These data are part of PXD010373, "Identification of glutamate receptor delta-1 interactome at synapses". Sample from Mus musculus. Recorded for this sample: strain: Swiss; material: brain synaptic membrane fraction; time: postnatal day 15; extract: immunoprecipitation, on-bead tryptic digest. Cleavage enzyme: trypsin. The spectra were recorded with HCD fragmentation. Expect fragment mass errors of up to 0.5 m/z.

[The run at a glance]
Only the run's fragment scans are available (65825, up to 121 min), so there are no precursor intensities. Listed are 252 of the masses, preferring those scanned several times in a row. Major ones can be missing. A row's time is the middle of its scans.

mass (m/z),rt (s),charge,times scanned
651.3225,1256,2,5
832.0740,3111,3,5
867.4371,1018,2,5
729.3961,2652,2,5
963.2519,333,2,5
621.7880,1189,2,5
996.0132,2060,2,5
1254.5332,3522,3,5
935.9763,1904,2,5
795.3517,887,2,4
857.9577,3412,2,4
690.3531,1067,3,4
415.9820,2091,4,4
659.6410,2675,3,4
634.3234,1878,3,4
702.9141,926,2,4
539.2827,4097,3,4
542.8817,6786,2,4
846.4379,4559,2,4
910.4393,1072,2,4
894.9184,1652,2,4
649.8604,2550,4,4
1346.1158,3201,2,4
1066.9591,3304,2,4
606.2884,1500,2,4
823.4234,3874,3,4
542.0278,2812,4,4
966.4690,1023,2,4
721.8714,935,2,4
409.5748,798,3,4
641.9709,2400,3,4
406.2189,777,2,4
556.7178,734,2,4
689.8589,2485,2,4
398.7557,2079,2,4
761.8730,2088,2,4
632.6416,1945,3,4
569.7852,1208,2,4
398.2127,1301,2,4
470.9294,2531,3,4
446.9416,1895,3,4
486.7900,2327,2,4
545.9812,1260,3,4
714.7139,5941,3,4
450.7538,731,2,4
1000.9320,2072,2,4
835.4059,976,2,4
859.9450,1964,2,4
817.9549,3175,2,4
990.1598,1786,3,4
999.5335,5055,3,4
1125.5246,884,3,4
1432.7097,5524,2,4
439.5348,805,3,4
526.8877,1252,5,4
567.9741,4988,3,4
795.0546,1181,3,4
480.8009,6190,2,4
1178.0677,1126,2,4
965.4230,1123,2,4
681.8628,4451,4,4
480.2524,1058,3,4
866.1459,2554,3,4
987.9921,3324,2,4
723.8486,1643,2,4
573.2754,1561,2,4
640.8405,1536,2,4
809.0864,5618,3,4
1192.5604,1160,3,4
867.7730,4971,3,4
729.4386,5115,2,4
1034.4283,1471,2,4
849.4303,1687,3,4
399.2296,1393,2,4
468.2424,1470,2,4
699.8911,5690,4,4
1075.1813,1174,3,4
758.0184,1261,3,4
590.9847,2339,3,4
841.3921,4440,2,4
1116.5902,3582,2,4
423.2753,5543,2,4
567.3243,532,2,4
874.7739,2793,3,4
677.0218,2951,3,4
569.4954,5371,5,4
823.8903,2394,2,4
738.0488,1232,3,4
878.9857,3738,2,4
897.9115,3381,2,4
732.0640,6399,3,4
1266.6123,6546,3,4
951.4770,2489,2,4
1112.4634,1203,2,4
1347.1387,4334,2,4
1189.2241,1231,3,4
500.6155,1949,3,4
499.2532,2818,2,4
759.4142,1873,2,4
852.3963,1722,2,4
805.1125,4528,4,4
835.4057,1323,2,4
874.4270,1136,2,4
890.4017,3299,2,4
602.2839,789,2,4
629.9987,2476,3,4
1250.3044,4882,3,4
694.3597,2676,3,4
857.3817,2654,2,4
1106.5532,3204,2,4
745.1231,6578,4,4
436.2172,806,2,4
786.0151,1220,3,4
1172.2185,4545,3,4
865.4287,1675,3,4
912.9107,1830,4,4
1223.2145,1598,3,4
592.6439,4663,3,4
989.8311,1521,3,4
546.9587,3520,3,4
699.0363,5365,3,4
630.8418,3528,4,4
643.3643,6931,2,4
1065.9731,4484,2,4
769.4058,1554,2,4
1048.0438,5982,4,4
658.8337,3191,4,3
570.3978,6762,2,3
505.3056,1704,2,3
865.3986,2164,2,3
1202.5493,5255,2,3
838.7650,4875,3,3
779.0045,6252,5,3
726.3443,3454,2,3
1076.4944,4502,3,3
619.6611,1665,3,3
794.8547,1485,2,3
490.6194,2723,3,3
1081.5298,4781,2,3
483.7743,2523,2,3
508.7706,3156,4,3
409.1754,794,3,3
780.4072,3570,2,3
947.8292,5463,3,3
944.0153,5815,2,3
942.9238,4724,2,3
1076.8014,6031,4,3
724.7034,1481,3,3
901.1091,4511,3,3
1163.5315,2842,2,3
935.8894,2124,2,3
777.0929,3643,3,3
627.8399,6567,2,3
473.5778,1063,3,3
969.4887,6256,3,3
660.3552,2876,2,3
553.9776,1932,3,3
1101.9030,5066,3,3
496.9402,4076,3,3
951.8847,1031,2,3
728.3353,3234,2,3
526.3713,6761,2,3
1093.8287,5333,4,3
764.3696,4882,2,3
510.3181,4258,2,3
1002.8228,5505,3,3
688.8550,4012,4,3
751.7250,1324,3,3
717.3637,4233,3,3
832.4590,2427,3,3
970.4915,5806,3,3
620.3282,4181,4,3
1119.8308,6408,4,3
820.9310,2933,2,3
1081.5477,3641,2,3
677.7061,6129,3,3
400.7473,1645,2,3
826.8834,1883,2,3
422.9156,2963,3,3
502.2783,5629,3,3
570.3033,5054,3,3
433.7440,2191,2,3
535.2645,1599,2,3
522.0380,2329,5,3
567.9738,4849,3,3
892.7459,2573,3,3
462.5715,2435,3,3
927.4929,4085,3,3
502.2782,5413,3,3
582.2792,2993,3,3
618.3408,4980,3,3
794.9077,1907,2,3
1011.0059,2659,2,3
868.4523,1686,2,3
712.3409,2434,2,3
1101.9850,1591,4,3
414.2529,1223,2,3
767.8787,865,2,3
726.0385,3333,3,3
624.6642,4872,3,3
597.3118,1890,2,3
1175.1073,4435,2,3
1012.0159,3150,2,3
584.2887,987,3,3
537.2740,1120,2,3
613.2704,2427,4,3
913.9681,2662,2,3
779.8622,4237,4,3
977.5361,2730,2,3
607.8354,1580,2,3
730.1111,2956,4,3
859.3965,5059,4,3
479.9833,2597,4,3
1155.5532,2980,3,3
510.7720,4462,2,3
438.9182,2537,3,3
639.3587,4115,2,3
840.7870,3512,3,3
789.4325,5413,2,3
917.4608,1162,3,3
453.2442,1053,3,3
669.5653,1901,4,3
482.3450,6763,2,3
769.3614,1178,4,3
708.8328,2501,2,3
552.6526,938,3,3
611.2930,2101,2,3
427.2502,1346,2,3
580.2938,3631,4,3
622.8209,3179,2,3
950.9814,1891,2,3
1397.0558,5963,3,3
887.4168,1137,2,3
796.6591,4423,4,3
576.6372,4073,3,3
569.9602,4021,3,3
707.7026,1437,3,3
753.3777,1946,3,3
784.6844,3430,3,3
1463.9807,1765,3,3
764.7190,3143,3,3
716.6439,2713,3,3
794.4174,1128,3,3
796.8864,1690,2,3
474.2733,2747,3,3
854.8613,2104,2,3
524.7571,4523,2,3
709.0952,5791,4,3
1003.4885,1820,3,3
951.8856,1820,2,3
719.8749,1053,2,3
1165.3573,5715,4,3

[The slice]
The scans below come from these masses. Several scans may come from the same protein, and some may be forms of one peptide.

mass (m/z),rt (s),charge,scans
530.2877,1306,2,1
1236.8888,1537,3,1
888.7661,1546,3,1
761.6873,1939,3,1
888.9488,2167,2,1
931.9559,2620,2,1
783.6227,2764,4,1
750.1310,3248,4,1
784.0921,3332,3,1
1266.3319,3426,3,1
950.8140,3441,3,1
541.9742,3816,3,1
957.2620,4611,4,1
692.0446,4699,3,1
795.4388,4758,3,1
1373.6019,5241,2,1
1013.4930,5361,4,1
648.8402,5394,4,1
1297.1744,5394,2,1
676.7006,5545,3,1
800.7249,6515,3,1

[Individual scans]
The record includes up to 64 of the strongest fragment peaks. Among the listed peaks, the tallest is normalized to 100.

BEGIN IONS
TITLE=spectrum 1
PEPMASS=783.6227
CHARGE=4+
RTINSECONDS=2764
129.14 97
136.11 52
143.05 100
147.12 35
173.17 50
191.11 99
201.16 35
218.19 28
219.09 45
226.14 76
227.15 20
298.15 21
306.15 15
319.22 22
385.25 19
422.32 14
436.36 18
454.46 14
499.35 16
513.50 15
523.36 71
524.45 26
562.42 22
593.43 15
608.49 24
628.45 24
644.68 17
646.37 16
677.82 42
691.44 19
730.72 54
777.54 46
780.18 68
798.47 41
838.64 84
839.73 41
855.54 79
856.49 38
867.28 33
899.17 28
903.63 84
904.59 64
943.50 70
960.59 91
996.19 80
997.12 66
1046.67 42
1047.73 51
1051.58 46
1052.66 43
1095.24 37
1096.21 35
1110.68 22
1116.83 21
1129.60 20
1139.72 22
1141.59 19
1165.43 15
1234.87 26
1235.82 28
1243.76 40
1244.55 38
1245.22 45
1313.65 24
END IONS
Matches:
  SMSDPKPLSPTADESSRAPFQYSEGFTAK, probability 99%
Protein: Protein piccolo (Pclo, Q9QYX7)
Peak labels:
mz,ion
147.12,y1
218.19,y2
319.22,y3
523.36,y5
838.64,y15²⁺
960.59,y17²⁺
996.19,y18²⁺
1046.67,y19²⁺
1095.24,y20²⁺
730.72,y20³⁺
1243.76,y23²⁺
219.09,b2
306.15,b3
646.37,b6
943.50,b9
1141.59,b11
1051.58,b20²⁺
798.47,b22³⁺
129.14,y1-H2O
1129.60,y21-H2O²⁺
628.45,b6-H2O
191.11,a2
136.11,Y immonium
524.45,y5 iso1

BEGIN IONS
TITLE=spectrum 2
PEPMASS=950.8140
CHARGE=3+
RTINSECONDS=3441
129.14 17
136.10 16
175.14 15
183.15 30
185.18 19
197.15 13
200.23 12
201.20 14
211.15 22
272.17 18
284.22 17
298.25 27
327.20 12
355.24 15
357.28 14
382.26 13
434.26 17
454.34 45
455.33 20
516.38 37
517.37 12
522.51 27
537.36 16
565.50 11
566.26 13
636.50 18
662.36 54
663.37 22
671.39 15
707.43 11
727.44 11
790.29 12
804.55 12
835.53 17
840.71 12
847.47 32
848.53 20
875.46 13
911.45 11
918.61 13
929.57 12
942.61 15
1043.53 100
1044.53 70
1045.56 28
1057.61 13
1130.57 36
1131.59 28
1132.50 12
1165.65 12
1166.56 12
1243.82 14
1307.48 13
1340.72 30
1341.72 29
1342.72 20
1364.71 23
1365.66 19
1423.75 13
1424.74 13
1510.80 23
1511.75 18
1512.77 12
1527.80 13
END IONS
Matches:
  GRIPIVAQNSEEESPLSPVGQPMGMAR, probability 99%
Protein: Protein piccolo (Pclo, Q9QYX7)
Peak labels:
mz,ion
175.14,y1
434.26,y4
662.36,y6
790.29,y7
847.47,y8
1043.53,y10
522.51,y10²⁺
1130.57,y11
1243.82,y12
1340.72,y13
327.20,b3
537.36,b5
636.50,b6
707.43,b7
835.53,b8
1165.65,b11
1423.75,b13
1510.80,b14
804.55,b15²⁺
942.61,y18-H2O²⁺
197.15,b2-NH3
663.37,y6 iso1
848.53,y8 iso1
1044.53,y10 iso1
1131.59,y11 iso1
1341.72,y13 iso1
1424.74,b13 iso1
1511.75,b14 iso1

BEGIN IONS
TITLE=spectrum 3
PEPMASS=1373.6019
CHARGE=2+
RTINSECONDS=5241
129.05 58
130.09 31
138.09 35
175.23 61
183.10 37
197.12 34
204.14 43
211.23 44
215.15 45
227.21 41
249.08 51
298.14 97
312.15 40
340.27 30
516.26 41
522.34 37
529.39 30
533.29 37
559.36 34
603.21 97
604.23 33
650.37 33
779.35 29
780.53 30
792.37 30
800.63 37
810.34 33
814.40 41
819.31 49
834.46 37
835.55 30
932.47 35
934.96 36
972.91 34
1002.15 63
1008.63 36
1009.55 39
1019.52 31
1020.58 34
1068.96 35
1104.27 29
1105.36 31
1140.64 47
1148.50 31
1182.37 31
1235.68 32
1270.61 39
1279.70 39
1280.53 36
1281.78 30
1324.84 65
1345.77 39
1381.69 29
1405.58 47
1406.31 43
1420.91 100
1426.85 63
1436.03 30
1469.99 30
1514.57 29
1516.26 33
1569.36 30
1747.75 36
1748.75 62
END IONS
Matches:
  TTLYFDEEPELEMESLTDSPEDR, probability 90%
Protein: Protein piccolo (Pclo, Q9QYX7)
Peak labels:
mz,ion
175.23,y1
516.26,y4
603.21,y5
819.31,y7
932.47,y8
1019.52,y9
1148.50,y10
1279.70,y11
1747.75,y15
298.14,b3-H2O
604.23,y5 iso1
1280.53,y11 iso1

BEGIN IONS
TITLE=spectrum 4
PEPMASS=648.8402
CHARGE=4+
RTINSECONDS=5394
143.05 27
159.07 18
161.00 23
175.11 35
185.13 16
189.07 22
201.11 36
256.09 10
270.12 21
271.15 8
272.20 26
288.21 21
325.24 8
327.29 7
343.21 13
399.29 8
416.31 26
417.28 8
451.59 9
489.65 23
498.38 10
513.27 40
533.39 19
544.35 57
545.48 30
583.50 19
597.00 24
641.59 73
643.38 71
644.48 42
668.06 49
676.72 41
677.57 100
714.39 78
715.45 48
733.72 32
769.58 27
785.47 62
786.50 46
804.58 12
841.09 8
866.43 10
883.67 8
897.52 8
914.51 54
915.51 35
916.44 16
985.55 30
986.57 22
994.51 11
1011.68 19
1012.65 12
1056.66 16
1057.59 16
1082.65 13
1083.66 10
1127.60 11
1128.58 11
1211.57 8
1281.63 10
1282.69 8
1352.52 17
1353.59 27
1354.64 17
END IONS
Matches:
  TSVAQTHLEDAGAAIAAAEAAVQQLR, probability 98%
Protein: Protein piccolo (Pclo, Q9QYX7)
Peak labels:
mz,ion
175.11,y1
416.31,y3
544.35,y4
643.38,y5
714.39,y6
785.47,y7
914.51,y8
985.55,y9
1056.66,y10
1127.60,y11
189.07,b2
1082.65,b10
1281.63,b13
641.59,b13²⁺
1352.52,b14
676.72,b14²⁺
733.72,b15²⁺
399.29,y3-NH3
897.52,y8-NH3
668.06,b14-H2O²⁺
161.00,a2
270.12,b3-H2O or y2-H2O
288.21,y2 or b3
804.58,b17²⁺ or y17-H2O²⁺
417.28,y3 iso1
915.51,y8 iso1
986.57,y9 iso1
1083.66,b10 iso1
1282.69,b13 iso1

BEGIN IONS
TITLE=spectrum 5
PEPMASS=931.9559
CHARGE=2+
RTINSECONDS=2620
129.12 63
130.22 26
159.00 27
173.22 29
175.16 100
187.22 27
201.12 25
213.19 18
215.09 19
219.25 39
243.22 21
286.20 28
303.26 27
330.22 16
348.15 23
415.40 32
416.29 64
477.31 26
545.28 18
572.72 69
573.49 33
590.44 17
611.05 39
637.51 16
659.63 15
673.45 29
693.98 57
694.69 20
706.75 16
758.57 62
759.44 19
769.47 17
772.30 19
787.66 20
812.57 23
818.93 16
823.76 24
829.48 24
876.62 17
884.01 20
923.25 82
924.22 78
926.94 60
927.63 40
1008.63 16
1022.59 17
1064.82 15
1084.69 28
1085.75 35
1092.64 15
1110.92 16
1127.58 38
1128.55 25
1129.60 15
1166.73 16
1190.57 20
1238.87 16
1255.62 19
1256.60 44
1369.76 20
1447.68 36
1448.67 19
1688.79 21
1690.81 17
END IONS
Matches:
  FAEELEWERQEIQR, probability 99%
Protein: Protein piccolo (Pclo, Q9QYX7)
Peak labels:
mz,ion
175.16,y1
303.26,y2
416.29,y3
545.28,y4
673.45,y5
829.48,y6
572.72,y8²⁺
637.51,y9²⁺
693.98,y10²⁺
758.57,y11²⁺
219.25,b2
348.15,b3
477.31,b4
590.44,b5
1190.57,b9
1447.68,b11
1688.79,b13
286.20,y2-NH3
812.57,y6-NH3
1127.58,y8-NH3
1255.62,y9-H2O
1369.76,y10-NH3
201.12,b2-H2O
330.22,b3-H2O
923.25,precursor-H2O²⁺
159.00,W immonium
1128.55,y8-NH3 iso1
1448.67,b11 iso1

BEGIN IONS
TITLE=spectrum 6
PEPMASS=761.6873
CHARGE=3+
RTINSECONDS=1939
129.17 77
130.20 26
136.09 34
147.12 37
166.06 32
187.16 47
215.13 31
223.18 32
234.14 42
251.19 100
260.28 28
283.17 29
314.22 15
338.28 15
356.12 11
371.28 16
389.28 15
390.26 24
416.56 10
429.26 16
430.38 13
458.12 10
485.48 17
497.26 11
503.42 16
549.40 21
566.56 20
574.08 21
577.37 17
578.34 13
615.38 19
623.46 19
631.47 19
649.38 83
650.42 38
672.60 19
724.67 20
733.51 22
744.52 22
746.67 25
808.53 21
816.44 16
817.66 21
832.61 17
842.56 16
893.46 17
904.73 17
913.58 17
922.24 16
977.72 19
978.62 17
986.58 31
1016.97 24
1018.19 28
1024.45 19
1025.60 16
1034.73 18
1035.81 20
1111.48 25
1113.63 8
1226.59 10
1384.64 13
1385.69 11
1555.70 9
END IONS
Matches:
  LHSYVKAEEDSMEDPYELK, probability 99%
Protein: Protein piccolo (Pclo, Q9QYX7)
Peak labels:
mz,ion
147.12,y1
260.28,y2
389.28,y3
649.38,y5
893.46,y7
1024.45,y8
1111.48,y9
1226.59,y10
1555.70,y13
842.56,y14²⁺
1016.97,y17²⁺
251.19,b2
338.28,b3
129.17,y1-H2O
371.28,y3-H2O
223.18,a2
136.09,Y immonium
650.42,y5 iso1

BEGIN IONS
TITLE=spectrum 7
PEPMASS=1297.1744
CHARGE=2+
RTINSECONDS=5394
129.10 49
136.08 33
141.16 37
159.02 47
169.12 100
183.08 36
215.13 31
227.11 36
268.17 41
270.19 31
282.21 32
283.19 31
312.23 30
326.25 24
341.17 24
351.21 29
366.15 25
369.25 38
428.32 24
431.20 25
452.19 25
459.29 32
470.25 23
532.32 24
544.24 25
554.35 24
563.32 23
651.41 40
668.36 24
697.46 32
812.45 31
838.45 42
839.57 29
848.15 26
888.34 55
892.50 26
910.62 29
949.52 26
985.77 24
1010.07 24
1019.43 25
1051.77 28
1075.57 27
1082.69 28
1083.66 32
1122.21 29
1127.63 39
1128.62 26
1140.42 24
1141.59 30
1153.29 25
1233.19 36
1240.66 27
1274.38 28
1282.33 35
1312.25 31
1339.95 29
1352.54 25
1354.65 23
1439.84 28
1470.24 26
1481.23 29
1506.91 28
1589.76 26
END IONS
Matches:
  TSVAQTHLEDAGAAIAAAEAAVQQLR at M+1, probability 85%
Protein: Protein piccolo (Pclo, Q9QYX7)
Peak labels:
mz,ion
544.24,y4
985.77,y9
1127.63,y11
1240.66,y12
1439.84,y15
838.45,b8
1082.69,b10
1352.54,b14
341.17,b4-H2O
470.25,b5-NH3
949.52,b9-H2O
1589.76,b17-H2O
459.29,a5
270.19,b3-H2O or y2-H2O
697.46,a7 or y6-NH3
839.57,b8 iso1
1128.62,y11 iso1

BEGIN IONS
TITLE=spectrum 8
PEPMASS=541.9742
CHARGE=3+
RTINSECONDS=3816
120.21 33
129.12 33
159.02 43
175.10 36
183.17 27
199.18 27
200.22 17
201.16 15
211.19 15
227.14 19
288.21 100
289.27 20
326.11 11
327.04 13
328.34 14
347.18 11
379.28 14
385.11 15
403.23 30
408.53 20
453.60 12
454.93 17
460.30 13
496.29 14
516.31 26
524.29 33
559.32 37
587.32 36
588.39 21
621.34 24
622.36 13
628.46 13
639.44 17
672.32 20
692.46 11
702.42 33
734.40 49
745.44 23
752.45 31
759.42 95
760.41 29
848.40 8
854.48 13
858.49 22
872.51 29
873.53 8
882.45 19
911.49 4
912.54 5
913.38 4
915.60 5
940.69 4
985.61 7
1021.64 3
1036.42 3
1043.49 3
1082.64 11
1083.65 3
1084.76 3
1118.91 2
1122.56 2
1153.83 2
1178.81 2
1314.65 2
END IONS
Matches:
  ENGKLPLIGDAIDLR, probability 99%
Protein: Protein piccolo (Pclo, Q9QYX7)
Peak labels:
mz,ion
175.10,y1
288.21,y2
403.23,y3
516.31,y4
587.32,y5
702.42,y6
759.42,y7
872.51,y8
985.61,y9
1082.64,y10
639.44,b6
752.45,b7
854.48,y8-H2O
227.14,b2-NH3
524.29,b5-H2O
621.34,b6-H2O
734.40,b7-H2O
848.40,b8-NH3
760.41,y7 iso1
873.53,y8 iso1
1083.65,y10 iso1

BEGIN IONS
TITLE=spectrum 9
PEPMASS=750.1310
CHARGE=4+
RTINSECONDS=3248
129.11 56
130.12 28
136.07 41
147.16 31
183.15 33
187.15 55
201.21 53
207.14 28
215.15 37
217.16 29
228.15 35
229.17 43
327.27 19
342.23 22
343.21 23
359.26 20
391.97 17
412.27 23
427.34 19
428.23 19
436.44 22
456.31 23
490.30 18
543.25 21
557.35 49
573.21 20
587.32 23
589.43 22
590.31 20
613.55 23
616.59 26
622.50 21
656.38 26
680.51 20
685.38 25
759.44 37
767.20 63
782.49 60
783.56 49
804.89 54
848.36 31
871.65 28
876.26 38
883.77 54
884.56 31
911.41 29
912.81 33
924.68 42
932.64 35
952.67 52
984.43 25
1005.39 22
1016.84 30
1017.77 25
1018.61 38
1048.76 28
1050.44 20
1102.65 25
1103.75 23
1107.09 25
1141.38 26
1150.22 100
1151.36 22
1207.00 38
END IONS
Matches:
  LDLNMLSDSENPQHLELHEPPKVVDK, probability 99%
Protein: Protein piccolo (Pclo, Q9QYX7)
Peak labels:
mz,ion
147.16,y1
685.38,y6
782.49,y7
391.97,y7²⁺
911.41,y8
557.35,y14³⁺
883.77,y15²⁺
589.43,y15³⁺
1005.39,y17²⁺
767.20,y20³⁺
804.89,y21³⁺
848.36,y22³⁺
229.17,b2
342.23,b3
456.31,b4
587.32,b5
129.11,y1-H2O
201.21,a2
343.21,y3-H2O or y6²⁺
1048.76,y9 or y18²⁺

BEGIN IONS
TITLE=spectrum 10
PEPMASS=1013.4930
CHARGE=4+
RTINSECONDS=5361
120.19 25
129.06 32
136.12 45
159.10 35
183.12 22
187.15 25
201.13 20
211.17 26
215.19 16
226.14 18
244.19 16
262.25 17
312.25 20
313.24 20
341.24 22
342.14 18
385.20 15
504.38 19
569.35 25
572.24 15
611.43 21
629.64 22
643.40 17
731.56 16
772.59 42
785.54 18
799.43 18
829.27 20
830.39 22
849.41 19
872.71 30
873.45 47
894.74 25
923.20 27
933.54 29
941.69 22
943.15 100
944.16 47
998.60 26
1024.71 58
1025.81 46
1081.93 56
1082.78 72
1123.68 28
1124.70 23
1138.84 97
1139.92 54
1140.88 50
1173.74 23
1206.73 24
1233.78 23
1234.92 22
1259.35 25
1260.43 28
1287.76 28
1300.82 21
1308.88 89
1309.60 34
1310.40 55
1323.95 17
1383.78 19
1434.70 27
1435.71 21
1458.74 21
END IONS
Matches:
  FKDSEEISSTYFPGSVIDYPEDIGVSLDRTITPESR at M+1, probability 90%
Protein: Protein piccolo (Pclo, Q9QYX7)
Peak labels:
mz,ion
262.25,y2
772.59,y14²⁺
894.74,y16²⁺
943.15,y17²⁺
1024.71,y18²⁺
1081.93,y19²⁺
1138.84,y20²⁺
1260.43,y23²⁺
1308.88,y24²⁺
849.41,b7
1287.76,b11
1434.70,b12
1310.40,b23²⁺
244.19,y2-H2O
572.24,y5-NH3
120.19,F immonium
136.12,Y immonium
1435.71,b12 iso1

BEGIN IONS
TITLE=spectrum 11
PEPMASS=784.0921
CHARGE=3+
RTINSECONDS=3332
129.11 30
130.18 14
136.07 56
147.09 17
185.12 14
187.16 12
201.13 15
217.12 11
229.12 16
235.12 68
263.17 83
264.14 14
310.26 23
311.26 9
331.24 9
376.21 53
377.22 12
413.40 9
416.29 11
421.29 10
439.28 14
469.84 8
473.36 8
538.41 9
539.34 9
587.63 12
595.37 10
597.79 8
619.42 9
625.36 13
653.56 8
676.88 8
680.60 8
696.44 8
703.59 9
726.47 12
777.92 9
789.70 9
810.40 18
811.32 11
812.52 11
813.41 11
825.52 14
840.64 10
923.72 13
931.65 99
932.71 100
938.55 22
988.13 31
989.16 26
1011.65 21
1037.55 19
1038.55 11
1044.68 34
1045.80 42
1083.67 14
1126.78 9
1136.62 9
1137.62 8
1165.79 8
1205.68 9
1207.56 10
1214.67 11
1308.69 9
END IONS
Matches:
  VYLLPGRGQVMVVQNASVEYK, probability 99%
Protein: Protein piccolo (Pclo, Q9QYX7)
Peak labels:
mz,ion
147.09,y1
310.26,y2
439.28,y3
538.41,y4
625.36,y5
696.44,y6
810.40,y7
938.55,y8
469.84,y8²⁺
1037.55,y9
1136.62,y10
931.65,y17²⁺
988.13,y18²⁺
1044.68,y19²⁺
263.17,b2
376.21,b3
1083.67,b10
1214.67,b11
129.11,y1-H2O
235.12,a2
136.07,Y immonium
377.22,b3 iso1
811.32,y7 iso1
1038.55,y9 iso1

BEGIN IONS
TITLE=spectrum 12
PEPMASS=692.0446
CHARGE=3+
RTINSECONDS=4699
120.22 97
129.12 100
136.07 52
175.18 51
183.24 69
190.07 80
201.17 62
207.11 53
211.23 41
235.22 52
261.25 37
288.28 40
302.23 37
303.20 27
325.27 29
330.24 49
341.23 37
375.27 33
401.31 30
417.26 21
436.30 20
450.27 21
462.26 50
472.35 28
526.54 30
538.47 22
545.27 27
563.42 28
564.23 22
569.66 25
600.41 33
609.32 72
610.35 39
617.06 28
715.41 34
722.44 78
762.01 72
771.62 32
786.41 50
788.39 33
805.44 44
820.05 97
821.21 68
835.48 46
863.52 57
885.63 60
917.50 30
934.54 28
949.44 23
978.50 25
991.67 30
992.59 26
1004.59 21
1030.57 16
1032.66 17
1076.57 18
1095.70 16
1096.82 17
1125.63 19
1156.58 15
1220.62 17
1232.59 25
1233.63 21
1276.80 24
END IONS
Matches:
  FSLSPAGHSLQILLFSNGGK at M+1, probability 99%
Protein: Protein piccolo (Pclo, Q9QYX7)
Peak labels:
mz,ion
261.25,y3
375.27,y4
462.26,y5
609.32,y6
722.44,y7
835.48,y8
1076.57,y10
1276.80,y12
472.35,y13³⁺
771.62,y15²⁺
820.05,y16²⁺
863.52,y17²⁺
235.22,b2
1125.63,b11
563.42,b11²⁺
129.12,y1-H2O
330.24,b3-H2O
417.26,b4-H2O
1220.62,b12-H2O
207.11,a2
120.22,F immonium

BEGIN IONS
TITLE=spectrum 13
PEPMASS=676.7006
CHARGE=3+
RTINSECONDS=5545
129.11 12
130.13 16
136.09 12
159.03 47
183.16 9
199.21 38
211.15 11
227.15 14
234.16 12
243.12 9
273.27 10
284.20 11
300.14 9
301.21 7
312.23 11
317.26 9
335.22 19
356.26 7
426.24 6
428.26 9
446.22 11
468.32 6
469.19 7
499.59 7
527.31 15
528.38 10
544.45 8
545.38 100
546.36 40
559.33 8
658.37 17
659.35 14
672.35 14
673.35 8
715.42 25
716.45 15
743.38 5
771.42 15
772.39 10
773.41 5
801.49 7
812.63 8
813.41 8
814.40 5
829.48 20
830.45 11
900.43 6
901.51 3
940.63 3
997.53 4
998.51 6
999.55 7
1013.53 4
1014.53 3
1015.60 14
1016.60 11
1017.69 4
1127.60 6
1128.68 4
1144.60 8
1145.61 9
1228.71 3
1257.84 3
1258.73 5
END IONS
Matches:
  LIEGMQVLEWNGIPLTSK, probability 99%
Protein: Protein piccolo (Pclo, Q9QYX7)
Peak labels:
mz,ion
234.16,y2
335.22,y3
545.38,y5
273.27,y5²⁺
658.37,y6
715.42,y7
829.48,y8
1015.60,y9
1144.60,y10
1257.84,y11
227.15,b2
356.26,b3
672.35,b6
771.42,b7
1013.53,b9
129.11,y1-H2O
130.13,y1-NH3
317.26,y3-H2O
997.53,y9-H2O
998.51,y9-NH3
1127.60,y10-NH3
199.21,a2
527.31,y5-H2O or b5-NH3
159.03,W immonium
546.36,y5 iso1
673.35,b6 iso1
716.45,y7 iso1
772.39,b7 iso1
830.45,y8 iso1
1014.53,b9 iso1
1016.60,y9 iso1
1128.68,y10-NH3 iso1

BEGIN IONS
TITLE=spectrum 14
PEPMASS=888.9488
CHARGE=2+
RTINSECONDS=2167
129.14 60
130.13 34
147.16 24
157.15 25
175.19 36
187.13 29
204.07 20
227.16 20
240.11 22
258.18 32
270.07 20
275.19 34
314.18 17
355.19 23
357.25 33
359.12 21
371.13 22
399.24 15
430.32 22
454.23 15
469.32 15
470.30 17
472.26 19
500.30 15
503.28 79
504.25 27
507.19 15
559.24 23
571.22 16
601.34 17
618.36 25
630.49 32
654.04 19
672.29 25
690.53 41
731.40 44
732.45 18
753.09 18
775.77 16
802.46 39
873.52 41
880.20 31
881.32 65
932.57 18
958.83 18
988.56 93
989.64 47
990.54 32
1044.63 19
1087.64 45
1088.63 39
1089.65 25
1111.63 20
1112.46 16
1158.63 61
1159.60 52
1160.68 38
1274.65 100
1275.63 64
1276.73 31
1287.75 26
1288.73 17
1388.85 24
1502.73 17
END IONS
Matches:
  IRLQEQIYDDPMQK, probability 85%
Protein: Protein piccolo (Pclo, Q9QYX7)
Peak labels:
mz,ion
147.16,y1
275.19,y2
503.28,y4
618.36,y5
270.07,b2
1044.63,b8
1274.65,b10
1502.73,b12
129.14,y1-H2O
258.18,y2-NH3
601.34,y5-NH3
355.19,a3
880.20,precursor-H2O²⁺
504.25,y4 iso1
1275.63,b10 iso1

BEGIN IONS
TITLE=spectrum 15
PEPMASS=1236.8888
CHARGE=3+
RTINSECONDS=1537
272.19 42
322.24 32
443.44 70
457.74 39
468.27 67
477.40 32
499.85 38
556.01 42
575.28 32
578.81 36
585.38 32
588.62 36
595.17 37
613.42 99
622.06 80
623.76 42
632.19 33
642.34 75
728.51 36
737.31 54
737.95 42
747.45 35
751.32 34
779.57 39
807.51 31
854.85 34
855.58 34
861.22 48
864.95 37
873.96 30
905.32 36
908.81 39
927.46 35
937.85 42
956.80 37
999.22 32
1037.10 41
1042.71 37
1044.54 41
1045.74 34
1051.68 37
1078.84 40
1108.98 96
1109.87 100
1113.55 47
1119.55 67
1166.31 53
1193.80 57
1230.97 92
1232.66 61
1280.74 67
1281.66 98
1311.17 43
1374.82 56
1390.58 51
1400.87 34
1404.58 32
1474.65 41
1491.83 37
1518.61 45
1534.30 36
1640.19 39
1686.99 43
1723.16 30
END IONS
Matches:
  SRGEGSSSLHASSFTPGTSPTSVSSLDEDSDSSPSHK at M+1, probability 90%
Protein: Protein piccolo (Pclo, Q9QYX7)
Peak labels:
mz,ion
468.27,y4
642.34,y6
937.85,y18²⁺
1108.98,y22²⁺
1640.19,y33²⁺
861.22,b9
499.85,b10²⁺
578.81,b12²⁺
1390.58,b14
1491.83,b15
873.96,b18²⁺
1109.87,b23²⁺

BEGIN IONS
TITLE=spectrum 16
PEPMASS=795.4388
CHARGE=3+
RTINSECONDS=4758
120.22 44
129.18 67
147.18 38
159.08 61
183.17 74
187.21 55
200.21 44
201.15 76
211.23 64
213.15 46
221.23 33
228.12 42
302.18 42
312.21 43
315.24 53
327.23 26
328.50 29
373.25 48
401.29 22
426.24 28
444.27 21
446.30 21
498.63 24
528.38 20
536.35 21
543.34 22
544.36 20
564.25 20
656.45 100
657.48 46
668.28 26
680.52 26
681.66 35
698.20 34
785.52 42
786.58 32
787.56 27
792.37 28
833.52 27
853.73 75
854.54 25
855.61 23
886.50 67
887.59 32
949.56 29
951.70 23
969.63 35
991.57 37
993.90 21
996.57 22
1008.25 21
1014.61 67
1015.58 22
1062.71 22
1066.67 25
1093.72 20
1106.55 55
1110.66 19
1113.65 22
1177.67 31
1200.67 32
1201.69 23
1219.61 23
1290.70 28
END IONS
Matches:
  VSSVAVQTVAEISVQTEPLGTIR, probability 99%
Protein: Protein piccolo (Pclo, Q9QYX7)
Peak labels:
mz,ion
446.30,y4
656.45,y6
785.52,y7
886.50,y8
1014.61,y9
1113.65,y10
1200.67,y11
187.21,b2
373.25,b4
444.27,b5
543.34,b6
536.35,b11²⁺
996.57,y9-H2O
426.24,b5-H2O
159.08,a2
887.59,y8 iso1
1015.58,y9 iso1
1201.69,y11 iso1

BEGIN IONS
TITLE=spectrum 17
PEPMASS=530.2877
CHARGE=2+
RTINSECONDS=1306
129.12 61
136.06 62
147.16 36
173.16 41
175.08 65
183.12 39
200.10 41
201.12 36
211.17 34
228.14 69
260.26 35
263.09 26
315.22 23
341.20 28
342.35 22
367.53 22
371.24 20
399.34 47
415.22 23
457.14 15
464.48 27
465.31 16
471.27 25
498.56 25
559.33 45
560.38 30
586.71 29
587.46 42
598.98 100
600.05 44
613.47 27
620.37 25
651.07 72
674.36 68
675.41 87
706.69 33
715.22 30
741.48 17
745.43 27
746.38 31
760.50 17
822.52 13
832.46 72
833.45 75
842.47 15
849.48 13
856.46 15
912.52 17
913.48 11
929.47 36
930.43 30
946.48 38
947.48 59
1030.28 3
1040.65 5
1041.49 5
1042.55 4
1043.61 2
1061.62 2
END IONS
Matches:
  QVSRERER, probability 60%
Protein: Ras-related protein Rab-13 (Rab8b, Q8BKQ0), if the peptide is right
Peak labels:
mz,ion
175.08,y1
745.43,y5
832.46,y6
228.14,b2
315.22,b3
471.27,b4
211.17,b2-NH3
200.10,a2

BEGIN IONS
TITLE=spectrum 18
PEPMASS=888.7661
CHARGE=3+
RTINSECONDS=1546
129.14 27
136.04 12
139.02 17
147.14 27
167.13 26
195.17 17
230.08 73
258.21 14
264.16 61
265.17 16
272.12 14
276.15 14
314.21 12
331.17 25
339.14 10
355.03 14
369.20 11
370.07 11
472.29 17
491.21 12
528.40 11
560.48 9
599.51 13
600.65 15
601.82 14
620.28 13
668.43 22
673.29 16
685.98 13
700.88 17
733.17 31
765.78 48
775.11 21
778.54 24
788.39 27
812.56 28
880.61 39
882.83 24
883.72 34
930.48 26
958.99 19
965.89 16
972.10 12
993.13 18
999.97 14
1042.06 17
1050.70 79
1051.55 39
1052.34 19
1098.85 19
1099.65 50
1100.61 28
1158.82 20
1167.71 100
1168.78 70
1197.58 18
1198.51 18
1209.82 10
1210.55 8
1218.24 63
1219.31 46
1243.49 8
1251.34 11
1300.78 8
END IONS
Matches:
  TQTPSETRDISISEEEIKESQEK, probability 90%
Protein: Protein piccolo (Pclo, Q9QYX7)
Peak labels:
mz,ion
147.14,y1
276.15,y2
491.21,y4
620.28,y5
560.48,y9²⁺
668.43,y11²⁺
1167.71,y20²⁺
1218.24,y21²⁺
812.56,y21³⁺
230.08,b2
331.17,b3
958.99,b17²⁺
129.14,y1-H2O
314.21,b3-NH3
258.21,y2-H2O or b5²⁺

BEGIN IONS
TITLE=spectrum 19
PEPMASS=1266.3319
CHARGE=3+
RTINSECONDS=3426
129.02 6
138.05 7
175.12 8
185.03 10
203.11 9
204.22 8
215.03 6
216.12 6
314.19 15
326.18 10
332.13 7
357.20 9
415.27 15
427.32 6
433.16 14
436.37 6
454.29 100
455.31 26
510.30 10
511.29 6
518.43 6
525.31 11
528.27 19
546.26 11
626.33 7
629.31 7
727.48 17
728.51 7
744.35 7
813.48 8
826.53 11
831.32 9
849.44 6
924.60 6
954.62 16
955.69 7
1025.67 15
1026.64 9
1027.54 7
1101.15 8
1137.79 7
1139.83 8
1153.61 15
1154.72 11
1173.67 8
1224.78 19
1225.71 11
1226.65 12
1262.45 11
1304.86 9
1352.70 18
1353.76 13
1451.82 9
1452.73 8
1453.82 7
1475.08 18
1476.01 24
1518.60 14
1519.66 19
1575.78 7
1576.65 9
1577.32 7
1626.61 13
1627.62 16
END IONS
Matches:
  TTETLTDSPSSAAATSKPAILSSQVQAQAQVTTAPPLK, probability 99%
Protein: Protein piccolo (Pclo, Q9QYX7)
Peak labels:
mz,ion
357.20,y3
454.29,y4
525.31,y5
626.33,y6
727.48,y7
826.53,y8
954.62,y9
1025.67,y10
1153.61,y11
1224.78,y12
1352.70,y13
1451.82,y14
1475.08,y30²⁺
1518.60,y31²⁺
1575.78,y32²⁺
1626.61,y33²⁺
203.11,b2
332.13,b3
433.16,b4
546.26,b5
849.44,b8
1262.45,b13
129.02,y1-H2O
436.37,y4-H2O
185.03,b2-H2O
415.27,b4-H2O
528.27,b5-H2O
629.31,b6-H2O
744.35,b7-H2O
831.32,b8-H2O
1577.32,b32-H2O²⁺
175.12,a2
314.19,b3-H2O or y6²⁺
455.31,y4 iso1
728.51,y7 iso1
955.69,y9 iso1
1026.64,y10 iso1
1154.72,y11 iso1
1225.71,y12 iso1
1353.76,y13 iso1
1452.73,y14 iso1

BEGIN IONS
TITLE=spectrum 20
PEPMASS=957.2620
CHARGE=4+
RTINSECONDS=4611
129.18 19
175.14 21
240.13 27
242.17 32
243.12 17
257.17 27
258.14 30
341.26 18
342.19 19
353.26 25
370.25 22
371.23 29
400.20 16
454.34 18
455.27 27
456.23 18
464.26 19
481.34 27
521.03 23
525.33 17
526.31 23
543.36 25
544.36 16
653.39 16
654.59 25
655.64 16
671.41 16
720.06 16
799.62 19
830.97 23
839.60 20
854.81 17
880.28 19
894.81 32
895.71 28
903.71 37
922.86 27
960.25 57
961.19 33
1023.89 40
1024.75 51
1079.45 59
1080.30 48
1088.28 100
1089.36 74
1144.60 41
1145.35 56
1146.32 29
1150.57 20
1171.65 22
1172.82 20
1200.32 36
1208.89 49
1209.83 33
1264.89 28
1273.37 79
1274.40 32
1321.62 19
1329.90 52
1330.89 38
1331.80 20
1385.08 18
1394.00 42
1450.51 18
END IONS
Matches:
  QETLAQQQLQLEQIQQLQQQLHQQLEEQKLR, probability 99%
Protein: Protein piccolo (Pclo, Q9QYX7)
Peak labels:
mz,ion
175.14,y1
1171.65,y9
839.60,y13²⁺
903.71,y14²⁺
960.25,y15²⁺
1023.89,y16²⁺
1088.28,y17²⁺
1144.60,y18²⁺
1208.89,y19²⁺
1273.37,y20²⁺
1329.90,y21²⁺
1394.00,y22²⁺
1450.51,y23²⁺
258.14,b2
543.36,b5
671.41,b6
240.13,b2-H2O
341.26,b3-H2O
342.19,b3-NH3
454.34,b4-H2O
455.27,b4-NH3
525.33,b5-H2O
653.39,b6-H2O
1150.57,b10-H2O
526.31,y4-H2O or b5-NH3
1172.82,y9 iso1

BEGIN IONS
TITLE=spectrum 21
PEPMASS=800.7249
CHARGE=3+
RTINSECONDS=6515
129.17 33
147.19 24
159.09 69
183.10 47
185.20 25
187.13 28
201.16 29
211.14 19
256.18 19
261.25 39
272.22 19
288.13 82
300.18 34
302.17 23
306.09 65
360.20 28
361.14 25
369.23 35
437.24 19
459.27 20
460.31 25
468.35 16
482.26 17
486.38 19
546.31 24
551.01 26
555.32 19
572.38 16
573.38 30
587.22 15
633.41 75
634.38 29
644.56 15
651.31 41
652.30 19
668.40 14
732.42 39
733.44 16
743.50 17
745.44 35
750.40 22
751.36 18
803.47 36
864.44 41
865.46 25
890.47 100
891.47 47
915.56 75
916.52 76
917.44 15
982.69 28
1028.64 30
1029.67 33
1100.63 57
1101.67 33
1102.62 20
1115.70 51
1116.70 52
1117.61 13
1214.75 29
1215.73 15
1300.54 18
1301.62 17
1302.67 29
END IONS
Matches:
  SSMMPGFFSDVNPLSAVSSVVNK, probability 99%
Protein: Protein piccolo (Pclo, Q9QYX7)
Peak labels:
mz,ion
147.19,y1
261.25,y2
360.20,y3
459.27,y4
546.31,y5
633.41,y6
732.42,y7
803.47,y8
890.47,y9
1100.63,y11
551.01,y11²⁺
1214.75,y12
982.69,y19²⁺
306.09,b3
437.24,b4
1300.54,b12
129.17,y1-H2O
288.13,b3-H2O
634.38,y6 iso1
733.44,y7 iso1
891.47,y9 iso1
1101.67,y11 iso1
1215.73,y12 iso1
1301.62,b12 iso1

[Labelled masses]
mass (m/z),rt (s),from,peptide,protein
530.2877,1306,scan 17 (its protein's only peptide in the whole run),QVSRERER (uncertain),"Rab8b, if the peptide is right (rests on one peptide)"
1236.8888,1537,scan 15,SRGEGSSSLHASSFTPGTSPTSVSSLDEDSDSSPSHK at M+1,Pclo
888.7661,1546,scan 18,TQTPSETRDISISEEEIKESQEK,Pclo
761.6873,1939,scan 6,LHSYVKAEEDSMEDPYELK,Pclo
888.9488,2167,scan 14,IRLQEQIYDDPMQK,Pclo
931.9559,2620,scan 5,FAEELEWERQEIQR,Pclo
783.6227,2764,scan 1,SMSDPKPLSPTADESSRAPFQYSEGFTAK,Pclo
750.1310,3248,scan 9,LDLNMLSDSENPQHLELHEPPKVVDK,Pclo
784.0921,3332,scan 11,VYLLPGRGQVMVVQNASVEYK,Pclo
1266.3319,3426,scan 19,TTETLTDSPSSAAATSKPAILSSQVQAQAQVTTAPPLK,Pclo
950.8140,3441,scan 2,GRIPIVAQNSEEESPLSPVGQPMGMAR,Pclo
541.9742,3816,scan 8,ENGKLPLIGDAIDLR,Pclo
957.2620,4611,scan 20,QETLAQQQLQLEQIQQLQQQLHQQLEEQKLR,Pclo
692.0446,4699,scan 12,FSLSPAGHSLQILLFSNGGK at M+1,Pclo
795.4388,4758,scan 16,VSSVAVQTVAEISVQTEPLGTIR,Pclo
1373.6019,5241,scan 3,TTLYFDEEPELEMESLTDSPEDR,Pclo
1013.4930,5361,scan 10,FKDSEEISSTYFPGSVIDYPEDIGVSLDRTITPESR at M+1,Pclo
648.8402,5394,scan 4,TSVAQTHLEDAGAAIAAAEAAVQQLR,Pclo
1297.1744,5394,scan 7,TSVAQTHLEDAGAAIAAAEAAVQQLR at M+1,Pclo
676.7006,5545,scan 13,LIEGMQVLEWNGIPLTSK,Pclo
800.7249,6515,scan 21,SSMMPGFFSDVNPLSAVSSVVNK,Pclo

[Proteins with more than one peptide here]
- Scans 1, 2, 3, 4, 5, 6, 7, 8, 9, 10, 11, 12, 13, 14, 15, 16, 18, 19, 20 and 21: 19 peptides of Protein piccolo (Pclo, Q9QYX7). These scans cover residues 147-169, 702-739, 1388-1410, 1624-1683, 1928-1941, 2155-2190, 2645-2659, 3160-3173, 3212-3242, 3442-3464, 3608-3636, 4032-4050, 4277-4303, 4477-4494, 4516-4541, 4662-4682, 4830-4855 and 5012-5031 of its 5068 residues.